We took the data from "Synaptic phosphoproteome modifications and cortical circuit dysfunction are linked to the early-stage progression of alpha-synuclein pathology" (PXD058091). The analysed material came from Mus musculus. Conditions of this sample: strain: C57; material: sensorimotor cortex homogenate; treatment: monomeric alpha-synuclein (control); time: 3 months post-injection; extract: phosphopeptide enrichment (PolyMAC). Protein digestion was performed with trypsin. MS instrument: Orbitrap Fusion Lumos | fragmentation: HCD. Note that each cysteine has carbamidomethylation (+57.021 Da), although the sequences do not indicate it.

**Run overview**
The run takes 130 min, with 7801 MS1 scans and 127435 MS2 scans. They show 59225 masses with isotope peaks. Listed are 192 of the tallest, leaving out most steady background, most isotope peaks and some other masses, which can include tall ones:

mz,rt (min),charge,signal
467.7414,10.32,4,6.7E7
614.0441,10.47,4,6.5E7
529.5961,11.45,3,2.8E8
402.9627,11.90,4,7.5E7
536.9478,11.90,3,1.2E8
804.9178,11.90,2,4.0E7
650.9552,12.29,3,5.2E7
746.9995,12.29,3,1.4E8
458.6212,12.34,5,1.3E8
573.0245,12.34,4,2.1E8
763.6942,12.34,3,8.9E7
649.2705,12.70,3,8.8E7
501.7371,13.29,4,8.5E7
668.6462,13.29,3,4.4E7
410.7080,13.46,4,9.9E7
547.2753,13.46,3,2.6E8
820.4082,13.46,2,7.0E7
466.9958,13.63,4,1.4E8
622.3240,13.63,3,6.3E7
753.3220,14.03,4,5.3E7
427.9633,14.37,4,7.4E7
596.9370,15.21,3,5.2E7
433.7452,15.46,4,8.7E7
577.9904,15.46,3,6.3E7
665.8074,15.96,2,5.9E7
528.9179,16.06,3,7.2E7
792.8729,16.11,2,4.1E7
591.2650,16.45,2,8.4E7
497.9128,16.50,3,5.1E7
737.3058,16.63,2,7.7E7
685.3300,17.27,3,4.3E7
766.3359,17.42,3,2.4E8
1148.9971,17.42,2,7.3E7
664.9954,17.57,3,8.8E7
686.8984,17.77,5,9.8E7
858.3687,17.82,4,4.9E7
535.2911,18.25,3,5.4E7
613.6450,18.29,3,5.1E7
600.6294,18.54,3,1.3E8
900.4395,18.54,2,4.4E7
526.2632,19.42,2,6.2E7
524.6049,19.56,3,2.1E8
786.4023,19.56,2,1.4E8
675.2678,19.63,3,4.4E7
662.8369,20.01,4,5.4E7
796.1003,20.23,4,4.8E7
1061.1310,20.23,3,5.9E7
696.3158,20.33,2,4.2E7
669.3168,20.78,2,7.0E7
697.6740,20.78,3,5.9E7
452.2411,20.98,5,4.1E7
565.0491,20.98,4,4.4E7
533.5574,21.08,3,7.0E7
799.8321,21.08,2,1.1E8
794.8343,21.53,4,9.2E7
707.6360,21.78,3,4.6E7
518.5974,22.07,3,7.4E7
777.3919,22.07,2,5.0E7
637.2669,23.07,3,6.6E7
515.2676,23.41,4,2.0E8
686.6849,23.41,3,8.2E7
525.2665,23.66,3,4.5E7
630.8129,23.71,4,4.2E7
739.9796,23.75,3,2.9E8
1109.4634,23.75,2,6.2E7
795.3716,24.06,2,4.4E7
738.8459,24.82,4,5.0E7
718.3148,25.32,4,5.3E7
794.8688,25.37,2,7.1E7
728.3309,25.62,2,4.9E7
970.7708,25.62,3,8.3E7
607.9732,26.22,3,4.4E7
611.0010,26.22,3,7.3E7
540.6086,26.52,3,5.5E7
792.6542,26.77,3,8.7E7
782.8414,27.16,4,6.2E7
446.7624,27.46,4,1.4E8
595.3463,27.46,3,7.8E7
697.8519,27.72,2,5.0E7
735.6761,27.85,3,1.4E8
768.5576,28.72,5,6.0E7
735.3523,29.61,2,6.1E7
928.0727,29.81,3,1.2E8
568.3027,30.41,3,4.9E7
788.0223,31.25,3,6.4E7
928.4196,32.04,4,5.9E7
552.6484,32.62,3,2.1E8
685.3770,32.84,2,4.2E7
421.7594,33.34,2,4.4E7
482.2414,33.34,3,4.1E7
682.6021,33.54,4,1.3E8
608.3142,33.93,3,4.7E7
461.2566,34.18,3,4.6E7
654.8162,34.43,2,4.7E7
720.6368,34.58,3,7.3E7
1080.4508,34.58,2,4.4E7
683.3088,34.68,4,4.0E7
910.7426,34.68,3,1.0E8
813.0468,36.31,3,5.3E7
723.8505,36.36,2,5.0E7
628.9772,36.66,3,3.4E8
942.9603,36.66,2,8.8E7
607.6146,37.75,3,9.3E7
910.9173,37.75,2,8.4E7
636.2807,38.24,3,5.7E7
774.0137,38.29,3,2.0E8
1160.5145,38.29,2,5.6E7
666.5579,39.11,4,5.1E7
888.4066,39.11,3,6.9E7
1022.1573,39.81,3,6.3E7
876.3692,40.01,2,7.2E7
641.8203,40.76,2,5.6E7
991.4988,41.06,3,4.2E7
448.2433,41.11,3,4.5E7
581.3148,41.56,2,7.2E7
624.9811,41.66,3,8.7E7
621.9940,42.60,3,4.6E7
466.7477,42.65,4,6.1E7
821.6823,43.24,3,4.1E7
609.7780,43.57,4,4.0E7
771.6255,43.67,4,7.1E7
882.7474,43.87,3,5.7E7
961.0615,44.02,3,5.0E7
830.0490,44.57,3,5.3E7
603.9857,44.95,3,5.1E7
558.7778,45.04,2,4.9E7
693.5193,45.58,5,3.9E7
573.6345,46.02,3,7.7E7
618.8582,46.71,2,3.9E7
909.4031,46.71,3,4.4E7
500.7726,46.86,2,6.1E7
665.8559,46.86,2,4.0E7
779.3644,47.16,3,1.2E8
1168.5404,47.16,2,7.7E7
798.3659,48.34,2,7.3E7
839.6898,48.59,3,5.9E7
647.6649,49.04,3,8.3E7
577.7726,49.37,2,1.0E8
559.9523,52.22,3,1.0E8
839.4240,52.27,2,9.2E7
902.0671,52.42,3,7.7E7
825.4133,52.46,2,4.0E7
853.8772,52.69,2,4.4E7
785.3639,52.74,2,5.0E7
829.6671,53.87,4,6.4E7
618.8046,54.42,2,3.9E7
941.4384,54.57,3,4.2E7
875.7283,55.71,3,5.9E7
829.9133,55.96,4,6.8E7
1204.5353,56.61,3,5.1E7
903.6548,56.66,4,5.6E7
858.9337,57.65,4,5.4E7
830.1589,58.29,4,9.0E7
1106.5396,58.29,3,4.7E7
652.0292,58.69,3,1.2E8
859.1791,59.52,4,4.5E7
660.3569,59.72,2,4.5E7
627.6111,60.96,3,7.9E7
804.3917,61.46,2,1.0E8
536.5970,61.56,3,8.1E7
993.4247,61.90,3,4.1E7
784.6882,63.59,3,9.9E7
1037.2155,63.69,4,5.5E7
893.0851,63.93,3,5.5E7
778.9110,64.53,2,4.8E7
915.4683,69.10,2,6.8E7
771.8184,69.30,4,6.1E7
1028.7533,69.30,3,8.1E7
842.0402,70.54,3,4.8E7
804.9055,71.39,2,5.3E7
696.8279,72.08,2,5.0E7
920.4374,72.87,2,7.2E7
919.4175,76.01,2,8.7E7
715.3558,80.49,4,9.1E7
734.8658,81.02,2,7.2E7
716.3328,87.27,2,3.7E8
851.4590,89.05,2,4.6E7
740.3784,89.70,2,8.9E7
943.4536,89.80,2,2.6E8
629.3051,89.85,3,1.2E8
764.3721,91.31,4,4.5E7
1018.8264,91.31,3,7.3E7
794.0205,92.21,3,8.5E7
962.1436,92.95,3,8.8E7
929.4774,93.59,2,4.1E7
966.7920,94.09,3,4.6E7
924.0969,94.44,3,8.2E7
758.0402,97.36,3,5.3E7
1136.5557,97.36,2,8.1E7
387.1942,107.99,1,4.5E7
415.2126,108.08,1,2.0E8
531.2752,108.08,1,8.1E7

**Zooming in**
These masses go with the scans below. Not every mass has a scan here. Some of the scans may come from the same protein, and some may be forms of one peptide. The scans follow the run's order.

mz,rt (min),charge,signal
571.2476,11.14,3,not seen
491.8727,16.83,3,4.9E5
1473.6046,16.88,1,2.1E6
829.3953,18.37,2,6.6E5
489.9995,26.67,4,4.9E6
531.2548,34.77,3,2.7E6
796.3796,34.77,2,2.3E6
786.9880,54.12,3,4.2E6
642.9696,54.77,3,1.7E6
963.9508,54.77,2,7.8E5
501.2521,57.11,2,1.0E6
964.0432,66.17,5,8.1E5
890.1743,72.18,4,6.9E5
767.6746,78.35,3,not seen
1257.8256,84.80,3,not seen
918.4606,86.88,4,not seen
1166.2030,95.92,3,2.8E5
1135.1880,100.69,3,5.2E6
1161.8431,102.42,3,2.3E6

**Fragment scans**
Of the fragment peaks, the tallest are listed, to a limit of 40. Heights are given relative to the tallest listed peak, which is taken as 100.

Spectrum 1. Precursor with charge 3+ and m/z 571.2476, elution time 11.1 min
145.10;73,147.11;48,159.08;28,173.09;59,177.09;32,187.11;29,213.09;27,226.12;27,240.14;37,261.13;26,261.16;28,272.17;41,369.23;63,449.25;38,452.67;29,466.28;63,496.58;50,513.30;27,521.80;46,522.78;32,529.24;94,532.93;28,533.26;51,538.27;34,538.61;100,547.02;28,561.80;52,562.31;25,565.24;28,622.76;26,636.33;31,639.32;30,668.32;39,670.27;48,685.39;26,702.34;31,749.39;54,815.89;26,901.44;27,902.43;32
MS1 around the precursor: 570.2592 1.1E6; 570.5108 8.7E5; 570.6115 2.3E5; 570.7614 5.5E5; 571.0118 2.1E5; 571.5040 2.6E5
Peptide candidates: unknown

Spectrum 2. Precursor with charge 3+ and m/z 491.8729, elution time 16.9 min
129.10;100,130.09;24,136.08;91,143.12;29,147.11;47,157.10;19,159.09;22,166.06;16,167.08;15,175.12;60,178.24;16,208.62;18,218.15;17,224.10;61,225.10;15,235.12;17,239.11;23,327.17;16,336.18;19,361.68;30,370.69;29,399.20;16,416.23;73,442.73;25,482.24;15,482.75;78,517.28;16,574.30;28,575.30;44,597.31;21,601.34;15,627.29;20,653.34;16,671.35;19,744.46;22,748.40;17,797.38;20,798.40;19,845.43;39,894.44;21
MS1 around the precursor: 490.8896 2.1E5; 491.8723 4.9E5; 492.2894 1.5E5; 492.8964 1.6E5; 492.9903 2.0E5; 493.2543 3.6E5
Peptide candidates:
1. SGYSSPGS(ph)PGTPGSR	strong, 95%
Source protein: Microtubule-associated protein tau (Mapt, P10637)
What each peak is:
- 175.12: y1+
- 416.23: y4+
- 208.62: y4++
- 517.28: y5+
- 574.30: y6+
- 671.35: y7+
- 336.18: y7++
- 399.20: y4-NH3+
- 653.34: y7-H2O+
- 327.17: y7-H2O++
- 370.69: y8-H3PO4++
- 894.44: y10-H3PO4+
- 136.08: imm Y

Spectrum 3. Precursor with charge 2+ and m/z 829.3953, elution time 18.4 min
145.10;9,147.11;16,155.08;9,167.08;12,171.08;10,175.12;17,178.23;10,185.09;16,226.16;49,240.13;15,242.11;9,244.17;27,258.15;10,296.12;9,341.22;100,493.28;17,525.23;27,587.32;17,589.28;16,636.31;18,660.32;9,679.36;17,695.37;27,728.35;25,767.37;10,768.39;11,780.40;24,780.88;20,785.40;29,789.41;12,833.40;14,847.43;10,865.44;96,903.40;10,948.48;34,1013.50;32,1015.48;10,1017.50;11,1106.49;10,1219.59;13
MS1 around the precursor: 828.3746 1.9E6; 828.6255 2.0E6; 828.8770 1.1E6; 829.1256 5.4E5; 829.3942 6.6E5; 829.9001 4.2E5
Peptide candidates:
1. TTPSPKT(ph)PPGSGEPPK	very strong, 99%
Source protein: Microtubule-associated protein tau (Mapt, P10637)
What each peak is:
- 147.11: y1+
- 244.17: y2+
- 341.22: y3+
- 768.39: y8+
- 865.44: y9+
- 636.31: y12++
- 728.35: y14++
- 226.16: y2-H2O+
- 847.43: y9-H2O+
- 948.48: y10-H3PO4+
- 587.32: y12-H3PO4++
- 679.36: y14-H3PO4++
- 185.09: b2-H2O+
- 695.37: b7-H3PO4+
- 1219.59: b13-H3PO4+
- 780.40: prec-H3PO4++
- 155.08: internal-PG
- 242.11: internal-PGS
- 525.23: internal-PPGSGE

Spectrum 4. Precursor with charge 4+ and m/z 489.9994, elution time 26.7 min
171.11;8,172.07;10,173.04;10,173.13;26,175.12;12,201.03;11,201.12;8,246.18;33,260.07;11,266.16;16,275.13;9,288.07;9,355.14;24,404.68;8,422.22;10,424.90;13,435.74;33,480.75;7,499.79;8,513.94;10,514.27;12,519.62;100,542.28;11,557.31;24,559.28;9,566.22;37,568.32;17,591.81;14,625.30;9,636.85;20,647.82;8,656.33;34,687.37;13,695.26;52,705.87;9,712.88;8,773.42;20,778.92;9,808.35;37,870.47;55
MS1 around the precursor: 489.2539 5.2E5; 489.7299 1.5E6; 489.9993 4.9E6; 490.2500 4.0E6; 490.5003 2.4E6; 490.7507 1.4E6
Peptide candidates: no reliable match

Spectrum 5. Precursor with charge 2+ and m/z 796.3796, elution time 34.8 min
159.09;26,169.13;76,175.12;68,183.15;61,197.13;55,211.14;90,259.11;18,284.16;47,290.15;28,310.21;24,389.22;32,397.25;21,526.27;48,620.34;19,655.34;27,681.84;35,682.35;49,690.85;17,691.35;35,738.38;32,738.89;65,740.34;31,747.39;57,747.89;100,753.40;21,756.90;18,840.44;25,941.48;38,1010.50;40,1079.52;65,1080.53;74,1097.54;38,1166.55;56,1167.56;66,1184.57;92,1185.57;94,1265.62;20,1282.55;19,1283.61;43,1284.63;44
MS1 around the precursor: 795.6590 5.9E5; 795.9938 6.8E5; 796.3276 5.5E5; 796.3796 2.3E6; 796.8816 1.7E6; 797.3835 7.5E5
Peptide candidates:
1. LPVSSS(ph)TSNLHVDR	strong, 95%
Source protein: Tetratricopeptide repeat protein 7B (Ttc7b, E9Q6P5)
What each peak is:
- 175.12: y1+
- 290.15: y2+
- 389.22: y3+
- 526.27: y4+
- 753.40: y6+
- 840.44: y7+
- 941.48: y8+
- 1282.55: y11+
- 211.14: b2+
- 310.21: b3+
- 397.25: b4+
- 1010.50: y9-H3PO4+
- 1097.54: y10-H3PO4+
- 1184.57: y11-H3PO4+
- 690.85: y13-H3PO4++
- 183.15: a2+
- 747.39: prec-H3PO4++
- 284.16: internal-PVS
- 747.89: prec-H3PO4++ isotope
- 1185.57: y11-H3PO4+ isotope

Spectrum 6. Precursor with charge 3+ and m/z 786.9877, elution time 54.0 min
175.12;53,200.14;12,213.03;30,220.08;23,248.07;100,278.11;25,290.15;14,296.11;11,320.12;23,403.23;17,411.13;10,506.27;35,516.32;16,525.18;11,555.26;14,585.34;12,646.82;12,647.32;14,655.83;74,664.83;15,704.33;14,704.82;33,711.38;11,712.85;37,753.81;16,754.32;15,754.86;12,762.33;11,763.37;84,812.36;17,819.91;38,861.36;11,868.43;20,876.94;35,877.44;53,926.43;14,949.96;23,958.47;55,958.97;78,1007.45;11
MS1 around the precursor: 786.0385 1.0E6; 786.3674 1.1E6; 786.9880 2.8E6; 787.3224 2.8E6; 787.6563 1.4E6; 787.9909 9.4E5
Peptide candidates:
1. SCYNLTNPSDS(ph)GRGSS(ph)LLDR	weak, 50%
2. SCYNLTNPSDSGRGS(ph)S(ph)LLDR	very weak, 35%
3. SCYNLTNPSDS(ph)GRGS(ph)SLLDR	very weak, 5%
Same sequence; the site is what is uncertain.
Source protein: Tetratricopeptide repeat protein 7B (Ttc7b, E9Q6P5)
What each peak is (first sequence):
- 175.12: y1+
- 290.15: y2+
- 403.23: y3+
- 516.32: y4+
- 753.81: y13++
- 861.36: y15++
- 248.07: b2+
- 411.13: b3+
- 525.18: b4+
- 585.34: y5-H3PO4+
- 555.26: y10-H3PO4++
- 704.82: y13-H3PO4++
- 812.36: y15-H3PO4++
- 1007.45: y18-H3PO4++
- 220.08: a2+
- 754.32: prec-H3PO4+++

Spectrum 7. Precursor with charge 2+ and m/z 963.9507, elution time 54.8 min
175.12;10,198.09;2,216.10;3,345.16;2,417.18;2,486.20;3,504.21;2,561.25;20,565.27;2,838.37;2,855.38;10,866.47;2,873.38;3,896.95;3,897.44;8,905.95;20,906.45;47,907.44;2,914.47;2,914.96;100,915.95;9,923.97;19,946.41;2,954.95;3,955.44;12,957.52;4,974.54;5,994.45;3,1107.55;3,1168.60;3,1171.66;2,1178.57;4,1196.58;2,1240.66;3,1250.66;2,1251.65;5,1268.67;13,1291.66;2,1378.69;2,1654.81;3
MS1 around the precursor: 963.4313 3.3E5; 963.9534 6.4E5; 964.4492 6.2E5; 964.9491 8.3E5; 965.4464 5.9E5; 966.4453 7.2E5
Peptide candidates:
1. QSFASLALRPQS(ph)PCER	strong, 90%
Source protein: Ankyrin 3, epithelial (Ank3, S4R1S2)
What each peak is:
- 175.12: y1+
- 561.25: y4+
- 216.10: b2+
- 974.54: b9+
- 855.38: y7-H3PO4+
- 198.09: b2-H2O+
- 345.16: b3-H2O+
- 417.18: b4-NH3+
- 504.21: b5-NH3+
- 957.52: b9-NH3+
- 1268.67: b12-H3PO4+
- 1654.81: b15-H3PO4+
- 914.96: prec-H3PO4++
- 954.95: prec-H2O++
- 955.44: prec-NH3++

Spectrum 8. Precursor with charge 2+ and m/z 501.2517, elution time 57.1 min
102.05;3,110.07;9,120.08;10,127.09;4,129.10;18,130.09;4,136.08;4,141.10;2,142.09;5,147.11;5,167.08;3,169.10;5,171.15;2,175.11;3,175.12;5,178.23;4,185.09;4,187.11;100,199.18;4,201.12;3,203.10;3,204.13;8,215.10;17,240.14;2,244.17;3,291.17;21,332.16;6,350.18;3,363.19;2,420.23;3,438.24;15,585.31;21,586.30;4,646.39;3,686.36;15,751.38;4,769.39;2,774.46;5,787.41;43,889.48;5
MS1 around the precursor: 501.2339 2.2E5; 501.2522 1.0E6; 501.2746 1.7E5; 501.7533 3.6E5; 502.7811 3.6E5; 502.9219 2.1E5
Peptide candidates:
1. DVTTFFSGK	very strong, 99%
Source protein: ADP-ribosylation factor GTPase-activating protein 1 (Arfgap1, Q9EPJ9)
What each peak is:
- 147.11: y1+
- 204.13: y2+
- 291.17: y3+
- 438.24: y4+
- 585.31: y5+
- 686.36: y6+
- 787.41: y7+
- 215.10: b2+
- 129.10: y1-H2O+
- 130.09: y1-NH3+
- 420.23: y4-H2O+
- 769.39: y7-H2O+
- 187.11: a2+
- 185.09: internal-TT-H2O
- 201.12: internal-VT
- 203.10: internal-TT
- 120.08: imm F

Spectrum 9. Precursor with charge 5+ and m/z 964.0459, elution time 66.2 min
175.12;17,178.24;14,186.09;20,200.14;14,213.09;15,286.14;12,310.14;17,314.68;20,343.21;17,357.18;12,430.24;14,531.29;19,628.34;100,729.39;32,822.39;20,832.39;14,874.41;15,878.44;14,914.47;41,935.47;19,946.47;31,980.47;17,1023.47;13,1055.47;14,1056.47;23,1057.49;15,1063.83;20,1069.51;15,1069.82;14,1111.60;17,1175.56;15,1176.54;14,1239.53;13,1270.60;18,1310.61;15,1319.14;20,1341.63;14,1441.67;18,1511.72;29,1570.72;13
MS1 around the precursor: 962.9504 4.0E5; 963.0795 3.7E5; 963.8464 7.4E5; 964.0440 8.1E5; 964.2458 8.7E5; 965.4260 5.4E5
Peptide candidates: none found

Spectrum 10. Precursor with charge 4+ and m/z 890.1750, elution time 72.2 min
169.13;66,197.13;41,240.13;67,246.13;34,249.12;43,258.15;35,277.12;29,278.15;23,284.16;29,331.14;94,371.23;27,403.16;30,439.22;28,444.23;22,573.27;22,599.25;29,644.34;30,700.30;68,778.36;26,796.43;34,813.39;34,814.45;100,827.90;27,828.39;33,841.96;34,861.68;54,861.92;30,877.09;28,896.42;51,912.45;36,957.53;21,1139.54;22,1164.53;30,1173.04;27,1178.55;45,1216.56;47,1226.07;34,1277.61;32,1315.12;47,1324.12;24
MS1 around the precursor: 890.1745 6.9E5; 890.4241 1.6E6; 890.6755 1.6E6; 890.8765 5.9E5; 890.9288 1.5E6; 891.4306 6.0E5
Peptide candidates:
1. GLCLEKLPVS(ph)SSTSNLHVDREQDVITCYEK	very weak, 20%
2. GLCLEKLPVSS(ph)STSNLHVDREQDVITCYEK	very weak, 20%
3. GLCLEKLPVSSSTS(ph)NLHVDREQDVITCYEK	very weak, 20%
4. GLCLEKLPVSSS(ph)TSNLHVDREQDVITCYEK	very weak, 20%
Same sequence; the site is what is uncertain.
Source protein: Tetratricopeptide repeat protein 7B (Ttc7b, E9Q6P5), if the peptide is right
What each peak is (first sequence):
- 439.22: y3+
- 599.25: y4+
- 700.30: y5+
- 813.39: y6+
- 912.45: y7+
- 778.36: y12++
- 827.90: y13++
- 896.42: y14++
- 331.14: b3+
- 444.23: b4+
- 573.27: b5+
- 814.45: b7+
- 258.15: y2-H2O+
- 796.43: b7-H2O+
- 1315.12: b23-NH3++
- 169.13: internal-PV-CO
- 197.13: internal-PV
- 371.23: internal-LEK
- 403.16: internal-CLE
- 828.39: y13++ isotope

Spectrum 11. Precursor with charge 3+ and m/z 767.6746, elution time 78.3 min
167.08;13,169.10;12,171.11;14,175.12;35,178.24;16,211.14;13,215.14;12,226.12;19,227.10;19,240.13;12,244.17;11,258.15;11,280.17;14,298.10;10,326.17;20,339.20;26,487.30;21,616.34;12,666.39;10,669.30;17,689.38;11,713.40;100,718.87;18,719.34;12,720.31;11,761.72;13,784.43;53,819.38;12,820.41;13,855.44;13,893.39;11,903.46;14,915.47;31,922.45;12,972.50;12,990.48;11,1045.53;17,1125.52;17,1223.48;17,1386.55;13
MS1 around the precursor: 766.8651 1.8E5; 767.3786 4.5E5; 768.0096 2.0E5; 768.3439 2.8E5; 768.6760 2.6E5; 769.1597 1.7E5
Peptide candidates:
1. KAY(ph)SFCGTVEYMAPEVVNR	weak, 45%
2. KAYSFCGT(ph)VEYMAPEVVNR	very weak, 20%
3. KAYS(ph)FCGTVEYMAPEVVNR	very weak, 20%
Same sequence; the site is what is uncertain.
Source protein: Ribosomal protein S6 kinase alpha-1 (Rps6ka1, P18653) (or a close relative)
What each peak is (first sequence):
- 175.12: y1+
- 487.30: y4+
- 616.34: y5+
- 713.40: y6+
- 784.43: y7+
- 915.47: y8+
- 1223.48: b10+
- 1386.55: b11+
- 240.13: internal-GTV-H2O
- 258.15: internal-GTV
- 326.17: internal-PEV

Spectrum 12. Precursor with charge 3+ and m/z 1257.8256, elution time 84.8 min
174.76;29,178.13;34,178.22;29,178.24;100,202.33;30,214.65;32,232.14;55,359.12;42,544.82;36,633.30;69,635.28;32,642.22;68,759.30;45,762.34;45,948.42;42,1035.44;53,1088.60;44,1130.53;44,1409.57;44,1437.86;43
Peptide candidates:
1. S(ph)SDSWDVWGSGSASNNKNSNSDGWESWEGASGEGR as its M+2 isotope	very weak, 10%
2. SSDS(ph)WDVWGSGSASNNKNSNSDGWESWEGASGEGR as its M+2 isotope	very weak, 10%
3. SS(ph)DSWDVWGSGSASNNKNSNSDGWESWEGASGEGR as its M+2 isotope	very weak, 10%
4. SSDSWDVWGSGSASNNKNS(ph)N(deam)SDGWESWEGASGEGR as its M+1 isotope	very weak, 5%
Source protein: ADP-ribosylation factor GTPase-activating protein 1 (Arfgap1, Q9EPJ9), if the peptide is right
What each peak is (first sequence):
- 232.14: y2+
- 633.30: y7+
- 762.34: y8+
- 948.42: y9+
- 1035.44: y10+
- 359.12: b4-H3PO4+
- 759.30: b7-H3PO4+

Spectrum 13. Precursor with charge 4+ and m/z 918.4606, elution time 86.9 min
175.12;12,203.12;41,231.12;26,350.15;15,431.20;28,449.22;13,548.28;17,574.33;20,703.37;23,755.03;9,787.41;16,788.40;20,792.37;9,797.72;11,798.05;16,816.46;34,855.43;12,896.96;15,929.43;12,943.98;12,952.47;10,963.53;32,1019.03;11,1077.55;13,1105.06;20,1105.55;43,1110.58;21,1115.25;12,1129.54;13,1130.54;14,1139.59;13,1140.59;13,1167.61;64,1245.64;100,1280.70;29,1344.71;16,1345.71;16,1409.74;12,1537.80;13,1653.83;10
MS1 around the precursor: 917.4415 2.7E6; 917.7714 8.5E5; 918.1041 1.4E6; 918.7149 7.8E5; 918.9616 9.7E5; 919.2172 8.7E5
Peptide candidates:
1. VMLTNIQNRS(ph)PKPGPAPHDQELGFFLETGLQR	moderate, 80%
2. VMLT(ph)NIQNRSPKPGPAPHDQELGFFLETGLQR	very weak, 10%
Same sequence; the site is what is uncertain.
Source protein: Tetratricopeptide repeat protein 7B (Ttc7b, E9Q6P5)
What each peak is (first sequence):
- 175.12: y1+
- 574.33: y5+
- 703.37: y6+
- 816.46: y7+
- 963.53: y8+
- 1167.61: y10+
- 1280.70: y11+
- 1409.74: y12+
- 1537.80: y13+
- 943.98: y16++
- 1105.06: y20++
- 231.12: b2+
- 797.72: b21+++
- 952.47: b25+++
- 1139.59: b10-H3PO4+
- 203.12: a2+
- 350.15: internal-PHD
- 1105.55: y20++ isotope
- 1140.59: b10-H3PO4+ isotope

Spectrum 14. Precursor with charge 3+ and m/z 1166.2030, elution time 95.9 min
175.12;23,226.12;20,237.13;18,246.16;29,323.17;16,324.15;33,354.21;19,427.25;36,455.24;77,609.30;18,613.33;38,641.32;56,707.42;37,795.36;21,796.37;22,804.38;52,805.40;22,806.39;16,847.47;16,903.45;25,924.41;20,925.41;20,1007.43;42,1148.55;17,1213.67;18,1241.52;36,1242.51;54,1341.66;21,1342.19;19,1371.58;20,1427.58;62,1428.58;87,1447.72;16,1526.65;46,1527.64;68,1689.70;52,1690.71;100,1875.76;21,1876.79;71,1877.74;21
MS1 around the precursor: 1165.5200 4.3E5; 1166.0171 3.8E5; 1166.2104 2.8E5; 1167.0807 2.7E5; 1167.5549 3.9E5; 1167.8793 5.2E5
Peptide candidates: unknown
Part of the spectrum fits: AFVHWYVGEGMEEGEFSEAR [z=2] - y1+ 175.12, y2+ 246.16, b4+ 455.24, y5+ 609.30, b5+ 641.32, y7+ 795.36, b6+ 804.38, b7+ 903.45, y8+ 924.41, y13+ 1427.58, y14+ 1526.65, y15+ 1689.70

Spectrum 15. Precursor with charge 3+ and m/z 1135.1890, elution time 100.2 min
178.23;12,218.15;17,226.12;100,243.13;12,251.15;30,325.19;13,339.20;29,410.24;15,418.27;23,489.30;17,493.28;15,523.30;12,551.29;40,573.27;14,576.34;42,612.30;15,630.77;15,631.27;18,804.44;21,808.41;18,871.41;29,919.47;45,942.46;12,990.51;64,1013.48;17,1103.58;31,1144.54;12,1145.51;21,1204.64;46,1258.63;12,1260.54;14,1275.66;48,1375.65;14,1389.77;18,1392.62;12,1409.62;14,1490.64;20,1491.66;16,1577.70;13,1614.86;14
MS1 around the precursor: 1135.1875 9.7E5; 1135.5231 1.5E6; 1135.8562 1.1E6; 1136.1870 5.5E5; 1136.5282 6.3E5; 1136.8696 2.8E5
Peptide candidates:
1. HLSNVSS(ph)TGS(ph)IDMVDSPQLATLADEVSASLAK	very weak, 25%
2. HLSNVS(ph)STGS(ph)IDMVDSPQLATLADEVSASLAK	very weak, 20%
3. HLSNVSST(ph)GS(ph)IDMVDSPQLATLADEVSASLAK	very weak, 15%
4. HLSNVS(ph)S(ph)TGSIDMVDSPQLATLADEVSASLAK	very weak, 10%
Same sequence; the site is what is uncertain.
Source protein: Microtubule-associated protein tau (Mapt, P10637), if the peptide is right
What each peak is (first sequence):
- 218.15: y2+
- 418.27: y4+
- 489.30: y5+
- 576.34: y6+
- 804.44: y8+
- 919.47: y9+
- 990.51: y10+
- 1103.58: y11+
- 1204.64: y12+
- 1275.66: y13+
- 251.15: b2+
- 551.29: b5+
- 1145.51: b11-H3PO4+
- 1260.54: b12-H3PO4+
- 630.77: b12-H3PO4++
- 1490.64: b14-H3PO4+
- 226.12: internal-PQ
- 339.20: internal-PQL
- 410.24: internal-PQLA
- 631.27: b12-H3PO4++ isotope

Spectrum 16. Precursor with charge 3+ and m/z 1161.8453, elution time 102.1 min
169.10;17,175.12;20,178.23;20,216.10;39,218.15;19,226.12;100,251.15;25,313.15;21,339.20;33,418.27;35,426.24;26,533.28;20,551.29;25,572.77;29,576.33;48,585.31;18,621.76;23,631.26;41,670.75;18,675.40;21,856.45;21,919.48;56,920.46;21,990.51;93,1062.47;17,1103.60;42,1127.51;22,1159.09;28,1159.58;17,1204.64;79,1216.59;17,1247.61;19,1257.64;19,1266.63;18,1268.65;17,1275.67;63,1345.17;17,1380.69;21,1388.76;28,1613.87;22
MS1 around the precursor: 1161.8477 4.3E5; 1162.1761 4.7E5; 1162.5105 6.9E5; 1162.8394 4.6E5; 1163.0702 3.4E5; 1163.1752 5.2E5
Peptide candidates:
1. HLS(ph)NVSS(ph)TGS(ph)IDMVDSPQLATLADEVSASLAK	very weak, 10%
2. HLS(ph)NVSST(ph)GS(ph)IDMVDSPQLATLADEVSASLAK	very weak, 10%
3. HLS(ph)NVS(ph)STGS(ph)IDMVDSPQLATLADEVSASLAK	very weak, 5%
4. HLSNVS(ph)S(ph)TGS(ph)IDMVDSPQLATLADEVSASLAK	very weak, 5%
Same sequence; the site is what is uncertain.
Source protein: Microtubule-associated protein tau (Mapt, P10637), if the peptide is right
What each peak is (first sequence):
- 218.15: y2+
- 418.27: y4+
- 576.33: y6+
- 675.40: y7+
- 919.48: y9+
- 990.51: y10+
- 1103.60: y11+
- 1204.64: y12+
- 1275.67: y13+
- 1388.76: y14+
- 1613.87: y16+
- 251.15: b2+
- 631.26: b5+
- 533.28: b5-H3PO4+
- 670.75: b12-H3PO4++
- 226.12: internal-PQ
- 313.15: internal-SPQ
- 339.20: internal-PQL

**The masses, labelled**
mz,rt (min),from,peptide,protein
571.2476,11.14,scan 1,unknown,-
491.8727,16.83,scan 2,SGYSSPGS(ph)PGTPGSR,Mapt
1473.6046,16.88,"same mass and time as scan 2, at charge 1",SGYSSPGS(ph)PGTPGSR,Mapt
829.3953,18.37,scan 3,TTPSPKT(ph)PPGSGEPPK,Mapt
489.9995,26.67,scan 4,unknown,-
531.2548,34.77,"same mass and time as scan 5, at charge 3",LPVSSS(ph)TSNLHVDR,Ttc7b
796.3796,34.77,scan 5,LPVSSS(ph)TSNLHVDR,Ttc7b
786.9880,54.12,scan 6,SCYNLTNPSDS(ph)GRGSS(ph)LLDR (site uncertain),Ttc7b
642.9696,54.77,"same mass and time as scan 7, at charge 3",QSFASLALRPQS(ph)PCER,Ank3
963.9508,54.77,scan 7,QSFASLALRPQS(ph)PCER,Ank3
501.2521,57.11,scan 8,DVTTFFSGK,Arfgap1
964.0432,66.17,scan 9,unknown,-
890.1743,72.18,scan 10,GLCLEKLPVS(ph)SSTSNLHVDREQDVITCYEK (only a guess),"Ttc7b, if the peptide is right"
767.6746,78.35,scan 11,KAY(ph)SFCGTVEYMAPEVVNR (site uncertain),Rps6ka1 (or a close relative)
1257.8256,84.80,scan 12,S(ph)SDSWDVWGSGSASNNKNSNSDGWESWEGASGEGR as its M+2 isotope (only a guess),"Arfgap1, if the peptide is right"
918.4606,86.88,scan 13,VMLTNIQNRS(ph)PKPGPAPHDQELGFFLETGLQR (site uncertain),Ttc7b
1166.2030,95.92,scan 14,unknown,-
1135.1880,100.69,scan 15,HLSNVSS(ph)TGS(ph)IDMVDSPQLATLADEVSASLAK (only a guess),"Mapt, if the peptide is right"
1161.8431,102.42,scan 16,HLS(ph)NVSS(ph)TGS(ph)IDMVDSPQLATLADEVSASLAK (only a guess),"Mapt, if the peptide is right"

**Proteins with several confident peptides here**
- Scans 2 and 3: 2 peptides of Microtubule-associated protein tau (Mapt, P10637). These scans cover residues 467-482 and 487-501 of its 733 residues. Scans 15 and 16 may belong here too.
- Scans 5, 6 and 13: 3 peptides of Tetratricopeptide repeat protein 7B (Ttc7b, E9Q6P5). These scans cover residues 155-168, 193-224 and 615-634 of its 843 residues. Scan 10 may belong here too.